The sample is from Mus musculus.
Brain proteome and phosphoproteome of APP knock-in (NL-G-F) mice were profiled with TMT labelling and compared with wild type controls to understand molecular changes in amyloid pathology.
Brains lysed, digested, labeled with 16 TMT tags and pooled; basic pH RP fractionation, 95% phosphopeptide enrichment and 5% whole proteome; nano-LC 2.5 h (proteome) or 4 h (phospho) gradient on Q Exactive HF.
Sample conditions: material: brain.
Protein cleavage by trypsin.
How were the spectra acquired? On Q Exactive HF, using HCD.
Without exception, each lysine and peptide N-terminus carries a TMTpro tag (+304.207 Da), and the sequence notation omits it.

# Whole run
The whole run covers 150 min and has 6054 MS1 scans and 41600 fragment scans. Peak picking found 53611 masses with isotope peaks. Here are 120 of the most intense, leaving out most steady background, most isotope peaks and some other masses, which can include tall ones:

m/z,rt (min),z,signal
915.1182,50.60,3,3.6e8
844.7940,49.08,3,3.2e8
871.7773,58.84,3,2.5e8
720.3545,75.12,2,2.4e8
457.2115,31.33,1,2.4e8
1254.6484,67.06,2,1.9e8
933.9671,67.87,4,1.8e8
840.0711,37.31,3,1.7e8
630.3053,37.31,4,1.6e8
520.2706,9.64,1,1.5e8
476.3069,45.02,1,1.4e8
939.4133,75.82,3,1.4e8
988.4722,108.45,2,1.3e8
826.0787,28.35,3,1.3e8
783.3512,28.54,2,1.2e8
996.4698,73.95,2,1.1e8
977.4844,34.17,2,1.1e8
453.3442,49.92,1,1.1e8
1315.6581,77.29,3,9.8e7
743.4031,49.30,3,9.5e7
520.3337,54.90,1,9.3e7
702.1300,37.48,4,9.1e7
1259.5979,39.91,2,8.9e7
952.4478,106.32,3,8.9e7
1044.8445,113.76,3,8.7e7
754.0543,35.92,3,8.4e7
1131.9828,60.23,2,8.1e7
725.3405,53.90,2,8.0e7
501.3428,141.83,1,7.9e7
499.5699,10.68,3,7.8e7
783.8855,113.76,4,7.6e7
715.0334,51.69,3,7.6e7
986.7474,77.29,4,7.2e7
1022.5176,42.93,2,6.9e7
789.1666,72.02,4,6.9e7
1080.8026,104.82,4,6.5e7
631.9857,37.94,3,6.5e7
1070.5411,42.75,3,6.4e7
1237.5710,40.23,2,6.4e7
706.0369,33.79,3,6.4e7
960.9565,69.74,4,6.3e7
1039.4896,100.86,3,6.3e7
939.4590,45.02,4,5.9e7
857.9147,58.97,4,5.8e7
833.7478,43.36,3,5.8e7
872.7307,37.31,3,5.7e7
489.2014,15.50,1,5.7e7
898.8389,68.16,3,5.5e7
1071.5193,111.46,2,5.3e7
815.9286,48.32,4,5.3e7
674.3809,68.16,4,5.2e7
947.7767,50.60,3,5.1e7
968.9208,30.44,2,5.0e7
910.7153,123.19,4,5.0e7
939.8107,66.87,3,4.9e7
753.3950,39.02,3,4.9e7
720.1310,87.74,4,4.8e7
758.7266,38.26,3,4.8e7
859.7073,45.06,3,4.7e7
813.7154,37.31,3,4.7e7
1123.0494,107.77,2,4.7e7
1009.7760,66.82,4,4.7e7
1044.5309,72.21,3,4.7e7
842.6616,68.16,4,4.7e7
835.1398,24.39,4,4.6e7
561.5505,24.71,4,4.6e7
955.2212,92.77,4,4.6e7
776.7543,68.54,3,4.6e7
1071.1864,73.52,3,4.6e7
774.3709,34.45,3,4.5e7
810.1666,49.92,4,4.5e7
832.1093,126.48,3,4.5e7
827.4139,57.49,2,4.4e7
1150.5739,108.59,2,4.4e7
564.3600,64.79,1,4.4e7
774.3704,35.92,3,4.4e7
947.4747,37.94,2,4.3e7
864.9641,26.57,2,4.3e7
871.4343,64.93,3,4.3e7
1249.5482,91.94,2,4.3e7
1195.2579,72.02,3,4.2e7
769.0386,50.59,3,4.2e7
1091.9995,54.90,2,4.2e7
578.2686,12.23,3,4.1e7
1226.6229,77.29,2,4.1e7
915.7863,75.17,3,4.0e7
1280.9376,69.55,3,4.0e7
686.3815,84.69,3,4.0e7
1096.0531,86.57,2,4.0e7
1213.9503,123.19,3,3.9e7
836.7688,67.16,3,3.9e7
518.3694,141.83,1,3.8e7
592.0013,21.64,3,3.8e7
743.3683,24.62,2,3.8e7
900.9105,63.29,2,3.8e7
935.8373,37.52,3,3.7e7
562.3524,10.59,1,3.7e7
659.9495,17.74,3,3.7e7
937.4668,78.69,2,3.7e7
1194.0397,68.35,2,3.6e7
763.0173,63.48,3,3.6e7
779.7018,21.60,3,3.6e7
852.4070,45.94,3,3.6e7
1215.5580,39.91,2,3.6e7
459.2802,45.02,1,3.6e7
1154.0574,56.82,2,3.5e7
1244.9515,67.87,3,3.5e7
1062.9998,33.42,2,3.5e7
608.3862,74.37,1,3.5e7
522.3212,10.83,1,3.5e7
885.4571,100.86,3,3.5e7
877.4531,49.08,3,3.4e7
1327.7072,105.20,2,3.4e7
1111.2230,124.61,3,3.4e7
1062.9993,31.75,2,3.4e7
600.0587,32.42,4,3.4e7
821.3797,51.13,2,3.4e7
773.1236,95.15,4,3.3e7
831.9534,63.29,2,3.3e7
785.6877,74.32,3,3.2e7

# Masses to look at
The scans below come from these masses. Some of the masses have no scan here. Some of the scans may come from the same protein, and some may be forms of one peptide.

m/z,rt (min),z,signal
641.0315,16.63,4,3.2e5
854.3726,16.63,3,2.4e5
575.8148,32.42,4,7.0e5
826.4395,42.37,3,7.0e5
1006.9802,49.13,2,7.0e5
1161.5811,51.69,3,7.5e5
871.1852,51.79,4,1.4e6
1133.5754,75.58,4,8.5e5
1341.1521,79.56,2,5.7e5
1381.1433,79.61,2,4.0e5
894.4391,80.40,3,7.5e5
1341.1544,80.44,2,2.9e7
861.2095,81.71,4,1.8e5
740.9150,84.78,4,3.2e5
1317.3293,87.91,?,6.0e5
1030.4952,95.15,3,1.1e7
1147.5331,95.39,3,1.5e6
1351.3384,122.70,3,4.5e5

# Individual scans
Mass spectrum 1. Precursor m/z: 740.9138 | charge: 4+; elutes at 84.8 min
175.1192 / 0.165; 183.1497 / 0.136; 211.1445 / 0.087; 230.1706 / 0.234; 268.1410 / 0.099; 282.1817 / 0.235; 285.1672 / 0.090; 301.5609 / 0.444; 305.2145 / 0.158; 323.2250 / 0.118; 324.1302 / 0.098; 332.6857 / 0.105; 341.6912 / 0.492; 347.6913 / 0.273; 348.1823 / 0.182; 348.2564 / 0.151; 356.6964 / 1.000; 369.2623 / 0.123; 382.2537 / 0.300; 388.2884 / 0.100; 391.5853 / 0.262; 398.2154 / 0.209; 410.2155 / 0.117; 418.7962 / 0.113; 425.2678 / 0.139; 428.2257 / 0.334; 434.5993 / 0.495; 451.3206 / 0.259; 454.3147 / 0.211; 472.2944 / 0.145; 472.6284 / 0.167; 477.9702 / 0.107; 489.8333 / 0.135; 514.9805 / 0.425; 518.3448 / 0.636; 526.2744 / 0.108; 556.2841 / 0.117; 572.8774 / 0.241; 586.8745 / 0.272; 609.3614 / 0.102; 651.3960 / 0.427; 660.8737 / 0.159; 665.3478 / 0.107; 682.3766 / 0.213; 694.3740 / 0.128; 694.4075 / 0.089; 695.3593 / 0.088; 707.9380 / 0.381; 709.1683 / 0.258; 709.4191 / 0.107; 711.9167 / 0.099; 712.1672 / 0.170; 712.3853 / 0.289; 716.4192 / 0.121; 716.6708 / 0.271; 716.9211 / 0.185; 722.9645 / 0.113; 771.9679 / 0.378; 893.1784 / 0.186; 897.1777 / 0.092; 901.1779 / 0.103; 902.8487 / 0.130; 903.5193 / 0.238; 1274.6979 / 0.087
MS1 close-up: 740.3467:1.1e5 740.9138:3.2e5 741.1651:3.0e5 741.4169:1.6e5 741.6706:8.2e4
Explained peaks: 175.1192 is y1 +R | 369.2623 is b1 2+ +K | 418.7962 is b2 2+ +V | 454.3147 is b3 2+ +A | 489.8333 is b4 2+ +A | 518.3448 is b5 2+ +G | 586.8745 is b6 2+ +H | 391.5853 is b6 3+ | 651.3960 is b7 2+ +E | 434.5993 is b7 3+ | 707.9380 is b8 2+ +L | 472.2944 is b8 3+ | 771.9679 is b9 2+ +Q | 514.9805 is b9 3+ | 428.2257 is y4-H3PO4 | 712.3853 is y6-H3PO4 | 356.6964 is y6-H3PO4 2+ | 660.8737 is y12-H3PO4 2+ | 716.4192 is p-H3PO4 4+ | 183.1497 is internal-PL-CO | 211.1445 is internal-PL | 282.1817 is internal-PLA | 285.1672 is internal-QR | 324.1302 is internal-GHE | 609.3614 is internal-PLAIVD | 305.2145 is whole tag | 472.6284 is b8 3+ isotope | 716.6708 is p-H3PO4 4+ isotope | 716.9211 is p-H3PO4 4+ 2nd isotope
Candidates:
#1 KVAAGHELQPLAIVDQRPS(ph)SR	55%
#2 KVAAGHELQPLAIVDQRPSS(ph)R	45%
Protein: Gap junction alpha-1 protein (Gja1, P23242)

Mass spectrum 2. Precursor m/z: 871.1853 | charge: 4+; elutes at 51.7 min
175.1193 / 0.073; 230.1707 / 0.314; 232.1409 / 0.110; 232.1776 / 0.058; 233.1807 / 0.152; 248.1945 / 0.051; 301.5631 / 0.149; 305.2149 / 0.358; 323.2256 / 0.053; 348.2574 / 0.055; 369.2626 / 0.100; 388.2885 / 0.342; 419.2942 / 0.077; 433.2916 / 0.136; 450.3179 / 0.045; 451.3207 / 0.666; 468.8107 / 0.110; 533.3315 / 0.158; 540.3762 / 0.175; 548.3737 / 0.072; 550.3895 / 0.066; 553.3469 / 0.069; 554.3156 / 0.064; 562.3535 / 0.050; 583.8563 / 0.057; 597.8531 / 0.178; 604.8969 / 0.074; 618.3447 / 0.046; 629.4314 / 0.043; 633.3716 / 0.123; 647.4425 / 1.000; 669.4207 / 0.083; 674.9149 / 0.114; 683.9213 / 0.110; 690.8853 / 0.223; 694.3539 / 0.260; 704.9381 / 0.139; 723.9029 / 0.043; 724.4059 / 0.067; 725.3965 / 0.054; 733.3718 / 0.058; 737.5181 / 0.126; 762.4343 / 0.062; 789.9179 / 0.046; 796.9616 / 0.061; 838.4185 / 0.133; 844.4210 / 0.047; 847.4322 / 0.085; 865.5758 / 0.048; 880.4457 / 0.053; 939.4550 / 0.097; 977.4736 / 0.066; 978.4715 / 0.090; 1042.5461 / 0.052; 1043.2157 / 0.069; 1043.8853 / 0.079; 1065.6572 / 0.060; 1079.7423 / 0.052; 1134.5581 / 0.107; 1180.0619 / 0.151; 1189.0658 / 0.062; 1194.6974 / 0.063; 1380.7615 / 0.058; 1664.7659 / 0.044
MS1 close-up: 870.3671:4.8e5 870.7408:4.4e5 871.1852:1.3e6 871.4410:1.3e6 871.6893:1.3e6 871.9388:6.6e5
Explained peaks: 451.3207 is y1 +K | 550.3895 is y2 +V | 647.4425 is y3 +P | 1079.7423 is y4 +K | 540.3762 is y4 2+ | 604.8969 is y5 2+ +E | 669.4207 is y6 2+ +E | 704.9381 is y7 2+ +A | 737.5181 is b1 +K | 369.2626 is b1 2+ | 865.5758 is b3 +GA | 433.2916 is b3 2+ | 468.8107 is b4 2+ +A | 1065.6572 is b5 +E | 533.3315 is b5 2+ | 1194.6974 is b6 +E | 597.8531 is b6 2+ | 633.3716 is b7 2+ +A | 1380.7615 is b8 +D | 690.8853 is b8 2+ | 629.4314 is y3-H2O | 796.9616 is y9-H3PO4 2+ | 725.3965 is b9-H3PO4 2+ | 789.9179 is b10-H3PO4 2+ | 847.4322 is b11-H3PO4 2+ | 562.3535 is internal-EK | 762.4343 is internal-AEEK | 305.2149 is whole tag
Candidates:
#1 KGAAEEADS(ph)EDS(ph)DAEEKPVK	99%
Protein: Tuftelin-interacting protein 11 (Tfip11, Q9ERA6)

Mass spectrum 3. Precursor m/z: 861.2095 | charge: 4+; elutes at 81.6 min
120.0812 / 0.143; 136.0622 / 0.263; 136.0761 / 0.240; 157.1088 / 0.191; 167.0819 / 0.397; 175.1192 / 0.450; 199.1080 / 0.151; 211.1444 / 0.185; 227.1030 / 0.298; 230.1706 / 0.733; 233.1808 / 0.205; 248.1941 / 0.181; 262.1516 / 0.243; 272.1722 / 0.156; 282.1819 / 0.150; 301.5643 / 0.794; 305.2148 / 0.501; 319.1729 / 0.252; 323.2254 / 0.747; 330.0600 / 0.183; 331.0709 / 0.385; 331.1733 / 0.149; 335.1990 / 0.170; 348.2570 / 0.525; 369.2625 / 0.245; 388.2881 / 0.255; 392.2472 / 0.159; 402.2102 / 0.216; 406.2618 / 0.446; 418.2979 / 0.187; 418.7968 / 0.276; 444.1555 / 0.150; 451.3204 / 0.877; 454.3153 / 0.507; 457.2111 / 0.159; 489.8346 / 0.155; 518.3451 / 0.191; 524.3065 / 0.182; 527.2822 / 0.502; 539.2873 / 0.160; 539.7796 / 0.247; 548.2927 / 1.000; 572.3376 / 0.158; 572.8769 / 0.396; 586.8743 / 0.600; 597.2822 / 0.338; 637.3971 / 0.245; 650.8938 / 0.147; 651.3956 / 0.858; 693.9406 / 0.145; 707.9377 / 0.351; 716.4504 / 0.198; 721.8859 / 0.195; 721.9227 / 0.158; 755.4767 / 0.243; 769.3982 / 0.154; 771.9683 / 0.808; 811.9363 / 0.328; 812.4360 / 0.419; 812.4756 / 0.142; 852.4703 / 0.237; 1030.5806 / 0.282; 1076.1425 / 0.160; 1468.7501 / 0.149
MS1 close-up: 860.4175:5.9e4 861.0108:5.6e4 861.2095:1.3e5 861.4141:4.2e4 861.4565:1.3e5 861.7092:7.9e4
Explained peaks: 175.1192 is y1 +R | 262.1516 is y2 +S | 369.2625 is b1 2+ +K | 418.7968 is b2 2+ +V | 454.3153 is b3 2+ +A | 489.8346 is b4 2+ +A | 518.3451 is b5 2+ +G | 586.8743 is b6 2+ +H | 651.3956 is b7 2+ +E | 707.9377 is b8 2+ +L | 771.9683 is b9 2+ +Q | 1076.1425 is b15 2+ | 157.1088 is y1-H2O | 331.1733 is y3-H3PO4 | 402.2102 is y4-H3PO4 | 597.2822 is y10-H3PO4 2+ | 282.1819 is internal-PLA | 305.2148 is whole tag
Candidates:
#1 KVAAGHELQPLAIVDQRPSS(ph)RAS(ph)SR	45%
#2 KVAAGHELQPLAIVDQRPS(ph)SRAS(ph)SR	35%
#3 KVAAGHELQPLAIVDQRPSS(ph)RASS(ph)R	10%
#4 KVAAGHELQPLAIVDQRPS(ph)SRASS(ph)R	10%
Protein: Gap junction alpha-1 protein (Gja1, P23242)

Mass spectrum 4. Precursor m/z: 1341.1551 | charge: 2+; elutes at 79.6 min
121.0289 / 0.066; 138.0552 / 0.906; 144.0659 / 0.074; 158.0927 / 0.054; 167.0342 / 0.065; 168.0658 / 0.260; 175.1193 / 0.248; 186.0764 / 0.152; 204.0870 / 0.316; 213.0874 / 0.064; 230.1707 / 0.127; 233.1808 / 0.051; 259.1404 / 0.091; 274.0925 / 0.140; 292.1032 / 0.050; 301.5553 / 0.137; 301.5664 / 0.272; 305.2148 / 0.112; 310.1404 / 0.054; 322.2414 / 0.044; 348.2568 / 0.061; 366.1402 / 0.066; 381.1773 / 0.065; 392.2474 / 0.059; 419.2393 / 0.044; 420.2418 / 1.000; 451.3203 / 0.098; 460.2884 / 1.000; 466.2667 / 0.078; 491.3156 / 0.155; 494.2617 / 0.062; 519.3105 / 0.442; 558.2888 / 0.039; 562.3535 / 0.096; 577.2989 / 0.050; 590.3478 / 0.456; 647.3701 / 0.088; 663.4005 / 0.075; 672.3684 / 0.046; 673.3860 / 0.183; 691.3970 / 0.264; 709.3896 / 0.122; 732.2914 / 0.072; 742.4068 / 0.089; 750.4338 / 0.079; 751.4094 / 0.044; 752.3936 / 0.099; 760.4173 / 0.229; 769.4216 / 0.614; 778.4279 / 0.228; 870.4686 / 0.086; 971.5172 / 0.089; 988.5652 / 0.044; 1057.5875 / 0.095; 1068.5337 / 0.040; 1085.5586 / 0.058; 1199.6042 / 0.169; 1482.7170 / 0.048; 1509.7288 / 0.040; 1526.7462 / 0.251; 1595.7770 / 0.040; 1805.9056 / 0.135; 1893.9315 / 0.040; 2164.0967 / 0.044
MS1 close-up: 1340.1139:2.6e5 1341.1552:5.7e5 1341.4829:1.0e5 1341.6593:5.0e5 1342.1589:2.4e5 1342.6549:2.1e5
Explained peaks: 175.1193 is y1 +R | 460.2884 is y4 +ALT | 672.3684 is y6 +PD | 769.4216 is y7 +P | 870.4686 is y8 +T | 971.5172 is y9 +T | 1085.5586 is y10 +N | 1199.6042 is y11 +N | 1526.7462 is y14 +PTE | 420.2418 is b1 +D | 519.3105 is b2 +V | 590.3478 is b3 +A | 691.3970 is b4 +T | 778.4279 is b5 +S | 988.5652 is b7 +PI | 1482.7170 is b11 | 158.0927 is y1-NH3 | 259.1404 is y2-NH3 | 558.2888 is y5-NH3 | 751.4094 is y7-H2O | 752.3936 is y7-NH3 | 1068.5337 is y10-NH3 | 1509.7288 is y14-NH3 | 1595.7770 is y15-H3PO4 | 1805.9056 is y17-H3PO4 | 2164.0967 is y21-H3PO4 | 673.3860 is b4-H2O | 760.4173 is b5-H2O | 1057.5875 is b8-H3PO4 | 392.2474 is a1 | 491.3156 is a2 | 562.3535 is a3 | 663.4005 is a4 | 750.4338 is a5 | 213.0874 is internal-PD | 310.1404 is internal-PPD | 381.1773 is internal-PPDA | 494.2617 is internal-PPDAL | 305.2148 is whole tag
Candidates:
#1 DVATSPIS(ph)PTENNTTPPDALTR	99%
Protein: Serine/threonine-protein kinase PAK 1 (Pak1, O88643)

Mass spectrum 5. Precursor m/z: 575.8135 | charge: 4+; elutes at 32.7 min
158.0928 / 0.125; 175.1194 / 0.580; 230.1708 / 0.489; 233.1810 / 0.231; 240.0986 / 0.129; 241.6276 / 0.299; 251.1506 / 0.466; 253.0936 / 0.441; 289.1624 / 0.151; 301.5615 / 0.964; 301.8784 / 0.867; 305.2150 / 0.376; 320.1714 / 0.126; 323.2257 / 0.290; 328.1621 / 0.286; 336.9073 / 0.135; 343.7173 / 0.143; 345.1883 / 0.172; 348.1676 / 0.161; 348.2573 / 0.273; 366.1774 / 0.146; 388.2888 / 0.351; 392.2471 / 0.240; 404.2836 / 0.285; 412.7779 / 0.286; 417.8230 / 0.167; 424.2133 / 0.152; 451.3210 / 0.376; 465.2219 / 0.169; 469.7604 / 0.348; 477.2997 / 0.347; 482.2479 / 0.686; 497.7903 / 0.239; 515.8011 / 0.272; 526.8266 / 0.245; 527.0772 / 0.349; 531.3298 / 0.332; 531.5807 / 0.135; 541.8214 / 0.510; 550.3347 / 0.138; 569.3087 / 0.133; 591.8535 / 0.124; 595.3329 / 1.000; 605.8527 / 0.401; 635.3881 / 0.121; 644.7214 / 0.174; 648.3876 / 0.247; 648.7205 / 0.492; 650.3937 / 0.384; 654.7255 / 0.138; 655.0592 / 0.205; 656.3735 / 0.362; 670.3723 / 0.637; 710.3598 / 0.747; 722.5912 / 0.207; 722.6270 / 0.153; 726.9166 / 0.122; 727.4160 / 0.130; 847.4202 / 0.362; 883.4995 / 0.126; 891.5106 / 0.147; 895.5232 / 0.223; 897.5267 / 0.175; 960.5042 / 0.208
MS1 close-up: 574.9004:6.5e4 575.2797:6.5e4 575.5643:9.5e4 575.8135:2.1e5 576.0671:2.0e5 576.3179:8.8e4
Explained peaks: -
Candidates: unassigned

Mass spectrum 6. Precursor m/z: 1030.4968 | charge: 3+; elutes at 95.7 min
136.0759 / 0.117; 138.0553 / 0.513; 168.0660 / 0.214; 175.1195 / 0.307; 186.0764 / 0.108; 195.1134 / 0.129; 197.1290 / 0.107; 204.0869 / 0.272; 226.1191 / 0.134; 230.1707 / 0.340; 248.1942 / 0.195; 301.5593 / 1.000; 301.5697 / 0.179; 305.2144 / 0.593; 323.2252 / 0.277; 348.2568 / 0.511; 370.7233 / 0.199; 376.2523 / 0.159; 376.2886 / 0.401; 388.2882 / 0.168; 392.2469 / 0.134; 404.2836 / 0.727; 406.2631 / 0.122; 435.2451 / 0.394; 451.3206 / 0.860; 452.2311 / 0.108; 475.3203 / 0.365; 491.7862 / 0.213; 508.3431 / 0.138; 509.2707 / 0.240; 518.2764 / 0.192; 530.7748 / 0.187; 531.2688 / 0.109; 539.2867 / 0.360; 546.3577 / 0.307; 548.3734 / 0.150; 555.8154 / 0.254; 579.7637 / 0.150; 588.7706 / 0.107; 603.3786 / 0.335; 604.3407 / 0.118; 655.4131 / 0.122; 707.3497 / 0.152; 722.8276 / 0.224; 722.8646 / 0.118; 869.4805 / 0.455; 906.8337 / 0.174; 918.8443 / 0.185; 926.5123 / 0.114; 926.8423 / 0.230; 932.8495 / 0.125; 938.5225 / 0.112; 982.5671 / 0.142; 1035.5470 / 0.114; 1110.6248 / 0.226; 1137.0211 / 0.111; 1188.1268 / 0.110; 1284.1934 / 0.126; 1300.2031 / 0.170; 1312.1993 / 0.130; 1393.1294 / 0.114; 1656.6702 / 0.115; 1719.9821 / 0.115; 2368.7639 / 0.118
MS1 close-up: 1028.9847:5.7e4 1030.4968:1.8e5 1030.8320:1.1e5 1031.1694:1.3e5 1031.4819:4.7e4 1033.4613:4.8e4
Explained peaks: 175.1195 is y1 +R | 404.2836 is b1 +V | 475.3203 is b2 +A | 546.3577 is b3 +A | 603.3786 is b4 +G | 370.7233 is b5 2+ +H | 869.4805 is b6 +E | 435.2451 is b6 2+ | 982.5671 is b7 +L | 491.7862 is b7 2+ | 1110.6248 is b8 +Q | 555.8154 is b8 2+ | 604.3407 is b9 2+ +P | 376.2886 is a1 | 305.2144 is whole tag
Candidates:
#1 VAAGHELQPLAIVDQRPSS(ph)RAS(ph)S(ph)R	25%
#2 VAAGHELQPLAIVDQRPS(ph)SRAS(ph)S(ph)R	25%
#3 VAAGHELQPLAIVDQRPS(ph)S(ph)RASS(ph)R	25%
#4 VAAGHELQPLAIVDQRPS(ph)S(ph)RAS(ph)SR	15%
Protein: Gap junction alpha-1 protein (Gja1, P23242)

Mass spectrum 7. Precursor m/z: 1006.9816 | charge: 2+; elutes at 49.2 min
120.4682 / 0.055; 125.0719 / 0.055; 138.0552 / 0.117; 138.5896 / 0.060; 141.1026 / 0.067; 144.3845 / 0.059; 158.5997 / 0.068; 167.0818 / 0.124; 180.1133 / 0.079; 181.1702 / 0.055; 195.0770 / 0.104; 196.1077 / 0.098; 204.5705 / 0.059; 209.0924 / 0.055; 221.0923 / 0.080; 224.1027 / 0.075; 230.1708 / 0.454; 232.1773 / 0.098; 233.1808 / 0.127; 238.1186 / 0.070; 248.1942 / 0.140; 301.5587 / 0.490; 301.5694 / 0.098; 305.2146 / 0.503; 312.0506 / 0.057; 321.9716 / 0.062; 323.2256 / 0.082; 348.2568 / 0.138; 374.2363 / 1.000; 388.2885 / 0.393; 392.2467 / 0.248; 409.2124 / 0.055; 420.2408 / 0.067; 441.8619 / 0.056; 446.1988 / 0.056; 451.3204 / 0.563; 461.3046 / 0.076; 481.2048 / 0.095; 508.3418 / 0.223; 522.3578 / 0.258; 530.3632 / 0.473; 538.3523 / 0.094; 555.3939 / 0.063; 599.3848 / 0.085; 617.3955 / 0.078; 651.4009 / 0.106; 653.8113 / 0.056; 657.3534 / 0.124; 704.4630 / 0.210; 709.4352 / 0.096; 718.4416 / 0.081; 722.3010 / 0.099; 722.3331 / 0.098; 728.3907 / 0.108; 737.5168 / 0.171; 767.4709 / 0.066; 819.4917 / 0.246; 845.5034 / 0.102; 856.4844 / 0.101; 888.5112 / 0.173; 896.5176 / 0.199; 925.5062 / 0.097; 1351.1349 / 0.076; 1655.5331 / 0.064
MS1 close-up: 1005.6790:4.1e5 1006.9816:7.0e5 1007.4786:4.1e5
Explained peaks: 451.3204 is y1 +K | 508.3418 is y2 +G | 896.5176 is y6 | 420.2408 is b1 +D | 392.2467 is a1 | 305.2146 is whole tag
Candidates:
#1 DS(ph)DEERPSFGGK via the M+1 peak	40%
Protein: Tuftelin-interacting protein 11 (Tfip11, Q9ERA6), if the peptide is right

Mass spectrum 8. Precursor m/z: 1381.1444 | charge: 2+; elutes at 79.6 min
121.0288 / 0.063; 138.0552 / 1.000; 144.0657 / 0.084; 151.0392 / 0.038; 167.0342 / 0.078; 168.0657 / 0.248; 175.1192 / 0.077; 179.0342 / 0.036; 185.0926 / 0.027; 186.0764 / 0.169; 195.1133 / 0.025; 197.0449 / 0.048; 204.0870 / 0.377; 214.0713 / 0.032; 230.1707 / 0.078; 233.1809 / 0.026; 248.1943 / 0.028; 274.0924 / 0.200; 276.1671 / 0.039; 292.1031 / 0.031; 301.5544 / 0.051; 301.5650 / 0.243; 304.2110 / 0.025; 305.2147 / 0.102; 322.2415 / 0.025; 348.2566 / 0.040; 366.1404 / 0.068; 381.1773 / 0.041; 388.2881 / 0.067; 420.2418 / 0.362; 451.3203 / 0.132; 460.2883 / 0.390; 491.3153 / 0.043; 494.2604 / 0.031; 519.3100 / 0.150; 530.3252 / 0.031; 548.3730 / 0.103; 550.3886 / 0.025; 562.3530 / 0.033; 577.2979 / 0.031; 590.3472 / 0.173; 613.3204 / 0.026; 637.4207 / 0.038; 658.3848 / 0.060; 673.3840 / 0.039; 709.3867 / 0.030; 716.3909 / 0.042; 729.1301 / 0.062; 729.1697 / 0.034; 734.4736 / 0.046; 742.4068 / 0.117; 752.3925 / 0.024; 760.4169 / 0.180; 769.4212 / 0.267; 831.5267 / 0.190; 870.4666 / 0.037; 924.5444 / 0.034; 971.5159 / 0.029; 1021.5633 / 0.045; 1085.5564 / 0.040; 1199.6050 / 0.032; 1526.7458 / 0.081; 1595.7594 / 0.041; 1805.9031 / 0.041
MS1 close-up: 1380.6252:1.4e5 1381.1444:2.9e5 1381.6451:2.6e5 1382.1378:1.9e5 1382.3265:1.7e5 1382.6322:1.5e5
Relative to scan 4, the neutral mass is about 79.98 Da heavier. Shared peaks include scan 4's y1, y4, y7, y8, y9, y10, y11 and y14.
Explained peaks: 175.1192 is y1 +R | 276.1671 is y2 +T | 460.2883 is y4 +AL | 769.4212 is y7 +PPD | 870.4666 is y8 +T | 971.5159 is y9 +T | 1085.5564 is y10 +N | 1199.6050 is y11 +N | 1526.7458 is y14 +PTE | 420.2418 is b1 +D | 519.3100 is b2 +V | 590.3472 is b3 +A | 752.3925 is y7-NH3 | 1595.7594 is y15-H3PO4 | 1805.9031 is y17-H3PO4 | 673.3840 is b4-H2O | 760.4169 is b5-H3PO4 | 491.3153 is a2 | 562.3530 is a3 | 381.1773 is internal-PPDA | 494.2604 is internal-PPDAL | 305.2147 is whole tag
Candidates:
#1 DVATS(ph)PIS(ph)PTENNTTPPDALTR	85%
#2 DVAT(ph)SPIS(ph)PTENNTTPPDALTR	10%
Protein: Serine/threonine-protein kinase PAK 1 (Pak1, O88643)

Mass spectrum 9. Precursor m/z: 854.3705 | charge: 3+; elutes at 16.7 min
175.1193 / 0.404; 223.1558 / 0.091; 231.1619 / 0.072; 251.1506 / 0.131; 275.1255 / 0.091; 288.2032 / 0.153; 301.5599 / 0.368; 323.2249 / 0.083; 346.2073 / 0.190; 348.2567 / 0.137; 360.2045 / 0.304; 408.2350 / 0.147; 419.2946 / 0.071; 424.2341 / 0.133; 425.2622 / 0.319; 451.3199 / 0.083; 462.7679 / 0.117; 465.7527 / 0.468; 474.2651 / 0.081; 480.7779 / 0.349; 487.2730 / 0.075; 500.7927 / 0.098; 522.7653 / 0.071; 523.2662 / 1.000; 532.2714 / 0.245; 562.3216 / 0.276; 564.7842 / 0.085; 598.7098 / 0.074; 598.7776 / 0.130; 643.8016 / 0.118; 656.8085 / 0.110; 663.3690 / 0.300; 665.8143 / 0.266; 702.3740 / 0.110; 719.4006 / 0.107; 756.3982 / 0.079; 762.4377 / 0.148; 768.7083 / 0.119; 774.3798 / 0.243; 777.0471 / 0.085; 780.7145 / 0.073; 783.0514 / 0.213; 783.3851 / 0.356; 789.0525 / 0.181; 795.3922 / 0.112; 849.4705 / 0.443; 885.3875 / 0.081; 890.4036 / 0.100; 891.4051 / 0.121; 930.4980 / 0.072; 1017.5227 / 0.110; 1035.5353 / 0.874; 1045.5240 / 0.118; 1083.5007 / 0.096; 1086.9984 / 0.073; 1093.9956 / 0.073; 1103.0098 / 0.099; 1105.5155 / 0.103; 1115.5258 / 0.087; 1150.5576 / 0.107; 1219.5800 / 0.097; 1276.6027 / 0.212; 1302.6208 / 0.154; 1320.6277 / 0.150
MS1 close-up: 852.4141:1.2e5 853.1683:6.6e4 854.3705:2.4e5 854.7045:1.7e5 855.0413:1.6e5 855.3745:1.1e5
Explained peaks: 175.1193 is y1 +R | 288.2032 is y2 +I | 425.2622 is y3 +H | 562.3216 is y4 +H | 663.3690 is y5 +T | 762.4377 is y6 +V | 849.4705 is y7 +S | 1035.5353 is y9 +GE | 1150.5576 is y10 +D | 231.1619 is b1 2+ +R | 719.4006 is b3 +EE | 360.2045 is b3 2+ | 424.2341 is b4 2+ +Q | 408.2350 is y3-NH3 | 1017.5227 is y9-H2O | 1219.5800 is y11-H3PO4 | 1320.6277 is y12-H3PO4 | 702.3740 is b3-NH3 | 930.4980 is b5-H3PO4 | 465.7527 is b5-H3PO4 2+ | 1045.5240 is b6-H3PO4 | 523.2662 is b6-H3PO4 2+ | 223.1558 is internal-HI-CO | 251.1506 is internal-HI | 275.1255 is internal-HH
Candidates:
#1 REEQT(ph)DTS(ph)DGESVTHHIR	90%
#2 REEQT(ph)DT(ph)SDGESVTHHIR	5%
Protein: Guanine nucleotide-binding protein-like 1 (Gnl1, P36916)

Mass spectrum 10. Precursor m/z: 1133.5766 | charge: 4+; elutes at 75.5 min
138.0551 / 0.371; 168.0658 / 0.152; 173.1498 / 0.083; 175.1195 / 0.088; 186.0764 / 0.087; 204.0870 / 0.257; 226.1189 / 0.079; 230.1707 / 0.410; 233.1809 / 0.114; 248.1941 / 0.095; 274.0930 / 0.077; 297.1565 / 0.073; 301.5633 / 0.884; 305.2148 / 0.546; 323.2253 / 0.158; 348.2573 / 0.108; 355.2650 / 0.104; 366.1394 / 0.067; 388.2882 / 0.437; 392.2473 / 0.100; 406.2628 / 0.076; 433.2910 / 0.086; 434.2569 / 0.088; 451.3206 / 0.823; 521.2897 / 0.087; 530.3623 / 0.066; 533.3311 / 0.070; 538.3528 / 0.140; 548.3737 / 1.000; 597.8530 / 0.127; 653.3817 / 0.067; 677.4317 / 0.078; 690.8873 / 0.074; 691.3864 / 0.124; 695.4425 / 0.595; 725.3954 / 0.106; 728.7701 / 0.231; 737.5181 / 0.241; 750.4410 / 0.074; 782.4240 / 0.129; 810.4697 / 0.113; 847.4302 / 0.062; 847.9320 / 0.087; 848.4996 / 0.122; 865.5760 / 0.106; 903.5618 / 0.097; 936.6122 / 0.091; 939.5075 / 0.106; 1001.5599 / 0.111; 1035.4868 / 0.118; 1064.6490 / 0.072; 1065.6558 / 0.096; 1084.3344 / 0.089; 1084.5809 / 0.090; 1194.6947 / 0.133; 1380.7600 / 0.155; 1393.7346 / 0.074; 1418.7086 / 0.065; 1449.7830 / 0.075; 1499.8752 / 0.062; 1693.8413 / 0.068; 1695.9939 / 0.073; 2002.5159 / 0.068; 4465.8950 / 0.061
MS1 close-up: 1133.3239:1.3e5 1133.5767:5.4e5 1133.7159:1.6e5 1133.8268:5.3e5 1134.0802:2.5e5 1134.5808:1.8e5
Explained peaks: 451.3206 is y1 +K | 548.3737 is y2 +P | 695.4425 is y3 +F | 810.4697 is y4 +D | 939.5075 is y5 +E | 1499.8752 is y7 +KQ | 750.4410 is y7 2+ | 1695.9939 is y9 +PV | 848.4996 is y9 2+ | 1064.6490 is y10 2+ +K | 737.5181 is b1 +K | 865.5760 is b3 +GA | 433.2910 is b3 2+ | 936.6122 is b4 +A | 1065.6558 is b5 +E | 533.3311 is b5 2+ | 1194.6947 is b6 +E | 597.8530 is b6 2+ | 1380.7600 is b8 +AD | 690.8873 is b8 2+ | 530.3623 is y2-H2O | 677.4317 is y3-H2O | 1449.7830 is b9-H3PO4 | 725.3954 is b9-H3PO4 2+ | 1693.8413 is b11-H3PO4 | 847.4302 is b11-H3PO4 2+ | 1001.5599 is internal-PVKQED | 305.2148 is whole tag | 691.3864 is b8 2+ isotope | 847.9320 is b11-H3PO4 2+ isotope
Candidates:
#1 KGAAEEADS(ph)EDS(ph)DAEEKPVKQEDFPK via the M+1 peak	99%
Protein: Tuftelin-interacting protein 11 (Tfip11, Q9ERA6)

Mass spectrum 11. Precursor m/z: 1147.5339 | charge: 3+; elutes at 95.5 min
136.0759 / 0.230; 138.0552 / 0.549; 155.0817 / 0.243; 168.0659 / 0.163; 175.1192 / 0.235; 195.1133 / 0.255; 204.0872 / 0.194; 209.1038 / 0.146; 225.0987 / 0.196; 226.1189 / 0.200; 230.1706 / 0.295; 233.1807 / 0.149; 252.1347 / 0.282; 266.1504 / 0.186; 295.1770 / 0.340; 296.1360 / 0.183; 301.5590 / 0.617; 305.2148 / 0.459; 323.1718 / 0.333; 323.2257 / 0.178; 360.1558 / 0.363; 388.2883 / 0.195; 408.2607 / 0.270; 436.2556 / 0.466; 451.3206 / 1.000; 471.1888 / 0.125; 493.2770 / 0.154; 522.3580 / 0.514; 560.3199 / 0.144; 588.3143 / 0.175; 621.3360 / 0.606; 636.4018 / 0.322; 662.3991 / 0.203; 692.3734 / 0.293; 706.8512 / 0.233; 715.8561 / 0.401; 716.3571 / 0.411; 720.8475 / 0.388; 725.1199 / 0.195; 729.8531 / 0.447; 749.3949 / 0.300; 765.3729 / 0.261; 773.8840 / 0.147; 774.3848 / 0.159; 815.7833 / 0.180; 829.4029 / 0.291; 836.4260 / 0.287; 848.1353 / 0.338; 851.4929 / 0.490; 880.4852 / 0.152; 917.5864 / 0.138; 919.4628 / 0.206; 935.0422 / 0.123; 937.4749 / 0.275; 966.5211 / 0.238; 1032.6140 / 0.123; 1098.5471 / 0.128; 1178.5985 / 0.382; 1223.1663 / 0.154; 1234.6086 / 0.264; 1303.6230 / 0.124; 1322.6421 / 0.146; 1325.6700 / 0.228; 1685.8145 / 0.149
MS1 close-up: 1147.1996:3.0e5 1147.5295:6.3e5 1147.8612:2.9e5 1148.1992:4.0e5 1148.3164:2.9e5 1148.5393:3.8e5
Explained peaks: 451.3206 is y1 +K | 522.3580 is y2 +A | 636.4018 is y3 +N | 851.4929 is y5 +SQ | 966.5211 is y6 +D | 1178.5985 is y8 +PD | 1325.6700 is y9 +F | 720.8475 is y10 2+ +D | 436.2556 is b1 +M | 493.2770 is b2 +G | 621.3360 is b3 +Q | 692.3734 is b4 +A | 749.3949 is b5 +G | 836.4260 is b6 +S | 937.4749 is b7 +T | 919.4628 is b7-H2O | 1234.6086 is b10-H2O | 729.8531 is b12-H3PO4 2+ | 765.3729 is b13-H3PO4 2+ | 829.4029 is b14-H3PO4 2+ | 408.2607 is a1 | 209.1038 is internal-HA | 226.1189 is internal-QP | 360.1558 is internal-PFD | 305.2148 is whole tag
Candidates:
#1 MGQAGSTISN(deam)S(ph)HAQPFDFPDDSQNAK via the M+1 peak	90%
Protein: Gap junction alpha-1 protein (Gja1, P23242)

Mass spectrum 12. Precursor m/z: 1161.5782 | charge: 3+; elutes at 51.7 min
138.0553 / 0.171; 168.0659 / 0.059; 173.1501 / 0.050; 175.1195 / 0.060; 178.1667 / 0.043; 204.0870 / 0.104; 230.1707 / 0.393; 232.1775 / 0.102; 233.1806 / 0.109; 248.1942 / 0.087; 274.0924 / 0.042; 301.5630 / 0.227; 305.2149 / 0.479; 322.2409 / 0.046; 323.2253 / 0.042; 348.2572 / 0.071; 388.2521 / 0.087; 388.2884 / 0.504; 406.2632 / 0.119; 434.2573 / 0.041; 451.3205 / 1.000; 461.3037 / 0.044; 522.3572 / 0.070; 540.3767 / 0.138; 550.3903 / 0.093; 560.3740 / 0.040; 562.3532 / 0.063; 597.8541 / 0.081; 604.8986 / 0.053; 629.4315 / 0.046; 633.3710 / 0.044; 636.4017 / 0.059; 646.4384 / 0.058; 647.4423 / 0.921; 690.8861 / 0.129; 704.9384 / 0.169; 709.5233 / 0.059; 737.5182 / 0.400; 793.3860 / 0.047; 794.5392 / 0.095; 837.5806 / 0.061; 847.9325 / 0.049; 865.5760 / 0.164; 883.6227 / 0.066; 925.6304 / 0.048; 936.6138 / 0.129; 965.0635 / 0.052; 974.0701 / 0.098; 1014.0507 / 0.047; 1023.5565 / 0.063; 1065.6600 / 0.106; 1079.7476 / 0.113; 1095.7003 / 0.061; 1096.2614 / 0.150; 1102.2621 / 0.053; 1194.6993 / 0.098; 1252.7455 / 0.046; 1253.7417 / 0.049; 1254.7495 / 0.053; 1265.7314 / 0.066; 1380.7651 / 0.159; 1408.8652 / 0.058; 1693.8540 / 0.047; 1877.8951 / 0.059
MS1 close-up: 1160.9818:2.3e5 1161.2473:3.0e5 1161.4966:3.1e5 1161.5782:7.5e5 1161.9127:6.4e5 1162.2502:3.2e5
Explained peaks: 451.3205 is y1 +K | 550.3903 is y2 +V | 647.4423 is y3 +P | 1079.7476 is y4 +K | 540.3767 is y4 2+ | 604.8986 is y5 2+ +E | 1408.8652 is y7 +AE | 704.9384 is y7 2+ | 737.5182 is b1 +K | 794.5392 is b2 +G | 865.5760 is b3 +A | 936.6138 is b4 +A | 1065.6600 is b5 +E | 1194.6993 is b6 +E | 597.8541 is b6 2+ | 1265.7314 is b7 +A | 633.3710 is b7 2+ | 1380.7651 is b8 +D | 690.8861 is b8 2+ | 629.4315 is y3-H2O | 1693.8540 is b11-H3PO4 | 709.5233 is a1 | 837.5806 is a3 | 562.3532 is internal-EK | 305.2149 is whole tag
Candidates:
#1 KGAAEEADS(ph)EDS(ph)DAEEKPVK via the M+1 peak	99%
Protein: Tuftelin-interacting protein 11 (Tfip11, Q9ERA6)

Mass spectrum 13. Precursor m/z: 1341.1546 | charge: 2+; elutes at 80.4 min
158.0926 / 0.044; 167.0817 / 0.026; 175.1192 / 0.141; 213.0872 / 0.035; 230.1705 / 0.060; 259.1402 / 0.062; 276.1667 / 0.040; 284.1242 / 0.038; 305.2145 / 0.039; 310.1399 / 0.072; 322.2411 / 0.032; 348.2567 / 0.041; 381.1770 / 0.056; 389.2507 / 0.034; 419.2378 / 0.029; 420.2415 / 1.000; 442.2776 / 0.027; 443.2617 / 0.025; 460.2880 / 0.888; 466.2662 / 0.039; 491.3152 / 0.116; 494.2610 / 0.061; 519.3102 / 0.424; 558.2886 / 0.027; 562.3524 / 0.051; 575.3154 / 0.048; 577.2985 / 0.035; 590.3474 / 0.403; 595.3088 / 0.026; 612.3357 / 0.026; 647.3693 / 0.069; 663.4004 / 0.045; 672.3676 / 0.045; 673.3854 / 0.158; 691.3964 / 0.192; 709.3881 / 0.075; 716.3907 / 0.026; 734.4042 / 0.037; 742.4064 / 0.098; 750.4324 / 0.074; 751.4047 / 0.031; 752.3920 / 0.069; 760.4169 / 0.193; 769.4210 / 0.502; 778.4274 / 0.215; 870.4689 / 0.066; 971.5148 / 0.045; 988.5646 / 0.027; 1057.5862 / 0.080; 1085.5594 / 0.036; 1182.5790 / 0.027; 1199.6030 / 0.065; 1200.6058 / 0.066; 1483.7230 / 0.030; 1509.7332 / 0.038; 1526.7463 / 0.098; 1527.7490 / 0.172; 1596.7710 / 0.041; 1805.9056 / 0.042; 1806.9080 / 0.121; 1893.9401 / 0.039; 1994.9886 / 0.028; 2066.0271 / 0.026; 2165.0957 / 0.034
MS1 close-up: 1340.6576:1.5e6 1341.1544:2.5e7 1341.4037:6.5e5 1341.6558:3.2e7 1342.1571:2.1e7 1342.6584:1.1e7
The same precursor as scan 4. The peaks in common include scan 4's y4, y6, y7, y8, y9, y10, y11 and y14.
Explained peaks: 175.1192 is y1 +R | 276.1667 is y2 +T | 389.2507 is y3 +L | 460.2880 is y4 +A | 575.3154 is y5 +D | 672.3676 is y6 +P | 769.4210 is y7 +P | 870.4689 is y8 +T | 971.5148 is y9 +T | 1085.5594 is y10 +N | 1199.6030 is y11 +N | 1526.7463 is y14 +PTE | 420.2415 is b1 +D | 519.3102 is b2 +V | 590.3474 is b3 +A | 691.3964 is b4 +T | 778.4274 is b5 +S | 988.5646 is b7 +PI | 158.0926 is y1-NH3 | 259.1402 is y2-NH3 | 442.2776 is y4-H2O | 443.2617 is y4-NH3 | 558.2886 is y5-NH3 | 751.4047 is y7-H2O | 752.3920 is y7-NH3 | 1182.5790 is y11-NH3 | 1805.9056 is y17-H3PO4 | 673.3854 is b4-H2O | 760.4169 is b5-H2O | 1057.5862 is b8-H3PO4 | 491.3152 is a2 | 562.3524 is a3 | 663.4004 is a4 | 750.4324 is a5 | 213.0872 is internal-PD | 284.1242 is internal-PDA | 310.1399 is internal-PPD | 381.1770 is internal-PPDA | 494.2610 is internal-PPDAL | 595.3088 is internal-PPDALT | 305.2145 is whole tag | 1200.6058 is y11 isotope | 1527.7490 is y14 isotope
Candidates:
#1 DVATSPIS(ph)PTENNTTPPDALTR	99%
Protein: Serine/threonine-protein kinase PAK 1 (Pak1, O88643)

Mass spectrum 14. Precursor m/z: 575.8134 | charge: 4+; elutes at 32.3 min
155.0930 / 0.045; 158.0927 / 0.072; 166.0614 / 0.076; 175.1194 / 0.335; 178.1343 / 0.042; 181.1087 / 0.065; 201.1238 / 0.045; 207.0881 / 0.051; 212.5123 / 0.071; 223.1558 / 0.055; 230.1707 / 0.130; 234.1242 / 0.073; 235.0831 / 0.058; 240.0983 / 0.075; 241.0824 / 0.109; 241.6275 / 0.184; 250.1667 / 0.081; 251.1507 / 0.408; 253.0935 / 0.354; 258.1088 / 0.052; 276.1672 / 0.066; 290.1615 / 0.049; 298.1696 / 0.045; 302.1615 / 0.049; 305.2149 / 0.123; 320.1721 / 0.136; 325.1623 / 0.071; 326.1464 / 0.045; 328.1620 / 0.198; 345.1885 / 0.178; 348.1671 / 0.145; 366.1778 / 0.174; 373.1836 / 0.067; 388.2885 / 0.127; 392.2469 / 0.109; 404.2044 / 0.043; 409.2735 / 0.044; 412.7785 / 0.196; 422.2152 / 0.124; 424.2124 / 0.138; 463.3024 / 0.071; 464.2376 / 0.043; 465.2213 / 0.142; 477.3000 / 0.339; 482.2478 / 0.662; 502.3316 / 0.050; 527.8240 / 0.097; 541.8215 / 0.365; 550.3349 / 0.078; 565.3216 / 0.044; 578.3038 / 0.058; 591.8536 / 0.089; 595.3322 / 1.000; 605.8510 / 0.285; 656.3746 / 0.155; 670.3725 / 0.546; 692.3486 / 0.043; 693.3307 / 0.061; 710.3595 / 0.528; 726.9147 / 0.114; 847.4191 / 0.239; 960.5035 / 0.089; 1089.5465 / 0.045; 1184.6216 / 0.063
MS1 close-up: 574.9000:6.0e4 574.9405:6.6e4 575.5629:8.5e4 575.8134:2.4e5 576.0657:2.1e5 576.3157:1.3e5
Explained peaks: -
Candidates: no confident match

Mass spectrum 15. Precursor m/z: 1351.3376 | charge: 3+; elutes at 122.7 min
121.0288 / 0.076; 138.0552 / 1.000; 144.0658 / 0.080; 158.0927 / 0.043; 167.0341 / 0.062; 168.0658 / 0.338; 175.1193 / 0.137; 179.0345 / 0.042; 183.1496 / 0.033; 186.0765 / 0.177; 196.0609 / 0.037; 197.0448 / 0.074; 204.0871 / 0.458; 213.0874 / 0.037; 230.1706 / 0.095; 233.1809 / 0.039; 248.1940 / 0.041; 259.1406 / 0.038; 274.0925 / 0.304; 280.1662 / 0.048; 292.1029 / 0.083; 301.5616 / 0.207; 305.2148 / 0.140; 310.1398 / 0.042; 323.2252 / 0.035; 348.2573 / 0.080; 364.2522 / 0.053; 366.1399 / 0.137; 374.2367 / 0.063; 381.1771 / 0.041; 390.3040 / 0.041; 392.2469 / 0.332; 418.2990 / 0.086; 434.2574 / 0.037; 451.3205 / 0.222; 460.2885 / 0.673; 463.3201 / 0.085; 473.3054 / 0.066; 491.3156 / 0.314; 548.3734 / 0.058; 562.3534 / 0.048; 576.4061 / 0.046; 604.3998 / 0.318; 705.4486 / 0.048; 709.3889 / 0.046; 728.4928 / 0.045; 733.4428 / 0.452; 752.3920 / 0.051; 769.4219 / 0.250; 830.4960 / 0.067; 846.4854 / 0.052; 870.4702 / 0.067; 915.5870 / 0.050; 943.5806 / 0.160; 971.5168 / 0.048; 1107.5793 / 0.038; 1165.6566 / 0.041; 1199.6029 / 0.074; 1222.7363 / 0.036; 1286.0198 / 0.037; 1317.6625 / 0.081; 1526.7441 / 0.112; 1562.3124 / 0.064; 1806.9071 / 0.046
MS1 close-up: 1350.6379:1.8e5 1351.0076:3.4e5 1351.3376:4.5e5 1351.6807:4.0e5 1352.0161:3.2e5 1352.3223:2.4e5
Explained peaks: 175.1193 is y1 +R | 460.2885 is y4 +ALT | 769.4219 is y7 +PPD | 870.4702 is y8 +T | 971.5168 is y9 +T | 1199.6029 is y11 +NN | 1526.7441 is y14 +PTE | 392.2469 is b1 +S | 491.3156 is b2 +V | 604.3998 is b3 +I | 733.4428 is b4 +E | 830.4960 is b5 +P | 943.5806 is b6 +L | 158.0927 is y1-NH3 | 259.1406 is y2-NH3 | 752.3920 is y7-NH3 | 473.3054 is b2-H2O | 1222.7363 is b9-H3PO4 | 846.4854 is b13-H3PO4 2+ | 364.2522 is a1 | 463.3201 is a2 | 576.4061 is a3 | 705.4486 is a4 | 915.5870 is a6 | 213.0874 is internal-PD | 310.1398 is internal-PPD | 381.1771 is internal-PPDA | 305.2148 is whole tag
Candidates:
#1 SVIEPLPVT(ph)PTRDVATSPIS(ph)PTENNTTPPDALTR via the M+1 peak	40%
#2 SVIEPLPVT(ph)PTRDVATS(ph)PISPTENNTTPPDALTR via the M+1 peak	35%
#3 SVIEPLPVT(ph)PTRDVAT(ph)SPISPTENNTTPPDALTR via the M+1 peak	5%
Protein: Serine/threonine-protein kinase PAK 1 (Pak1, O88643), if the peptide is right

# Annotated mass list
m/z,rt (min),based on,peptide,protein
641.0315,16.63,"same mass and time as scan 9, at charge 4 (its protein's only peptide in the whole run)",REEQT(ph)DTS(ph)DGESVTHHIR (site uncertain),Gnl1 (rests on one peptide)
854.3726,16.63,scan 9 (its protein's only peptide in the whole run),REEQT(ph)DTS(ph)DGESVTHHIR (site uncertain),Gnl1 (rests on one peptide)
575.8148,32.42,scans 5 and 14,unassigned,-
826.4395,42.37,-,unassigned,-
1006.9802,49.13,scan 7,DS(ph)DEERPSFGGK via the M+1 peak (only a guess),"Tfip11, if the peptide is right"
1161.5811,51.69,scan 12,KGAAEEADS(ph)EDS(ph)DAEEKPVK via the M+1 peak,Tfip11
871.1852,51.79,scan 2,KGAAEEADS(ph)EDS(ph)DAEEKPVK,Tfip11
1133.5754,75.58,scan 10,KGAAEEADS(ph)EDS(ph)DAEEKPVKQEDFPK via the M+1 peak,Tfip11
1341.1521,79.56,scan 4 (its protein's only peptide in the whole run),DVATSPIS(ph)PTENNTTPPDALTR,Pak1 (rests on one peptide)
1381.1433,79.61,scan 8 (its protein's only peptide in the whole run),DVATS(ph)PIS(ph)PTENNTTPPDALTR (site uncertain),Pak1 (rests on one peptide)
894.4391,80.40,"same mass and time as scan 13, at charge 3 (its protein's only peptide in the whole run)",DVATSPIS(ph)PTENNTTPPDALTR,Pak1 (rests on one peptide)
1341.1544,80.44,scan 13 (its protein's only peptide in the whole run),DVATSPIS(ph)PTENNTTPPDALTR,Pak1 (rests on one peptide)
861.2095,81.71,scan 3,KVAAGHELQPLAIVDQRPSS(ph)RAS(ph)SR (site uncertain),Gja1
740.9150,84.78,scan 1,KVAAGHELQPLAIVDQRPS(ph)SR (site uncertain),Gja1
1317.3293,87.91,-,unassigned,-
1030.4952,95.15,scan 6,VAAGHELQPLAIVDQRPSS(ph)RAS(ph)S(ph)R (site uncertain),Gja1
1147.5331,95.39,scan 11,MGQAGSTISN(deam)S(ph)HAQPFDFPDDSQNAK via the M+1 peak,Gja1
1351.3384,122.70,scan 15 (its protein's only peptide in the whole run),SVIEPLPVT(ph)PTRDVATSPIS(ph)PTENNTTPPDALTR via the M+1 peak (only a guess),"Pak1, if the peptide is right (rests on one peptide)"

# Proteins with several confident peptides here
- Scans 1, 3, 6 and 11: 4 peptides of Gap junction alpha-1 protein (Gja1, P23242). These scans cover residues 320-370 of its 382 residues.
- Scans 2, 10 and 12: 2 peptides of Tuftelin-interacting protein 11 (Tfip11, Q9ERA6). These scans cover residues 88-113 of its 838 residues. Scan 7 may belong here too.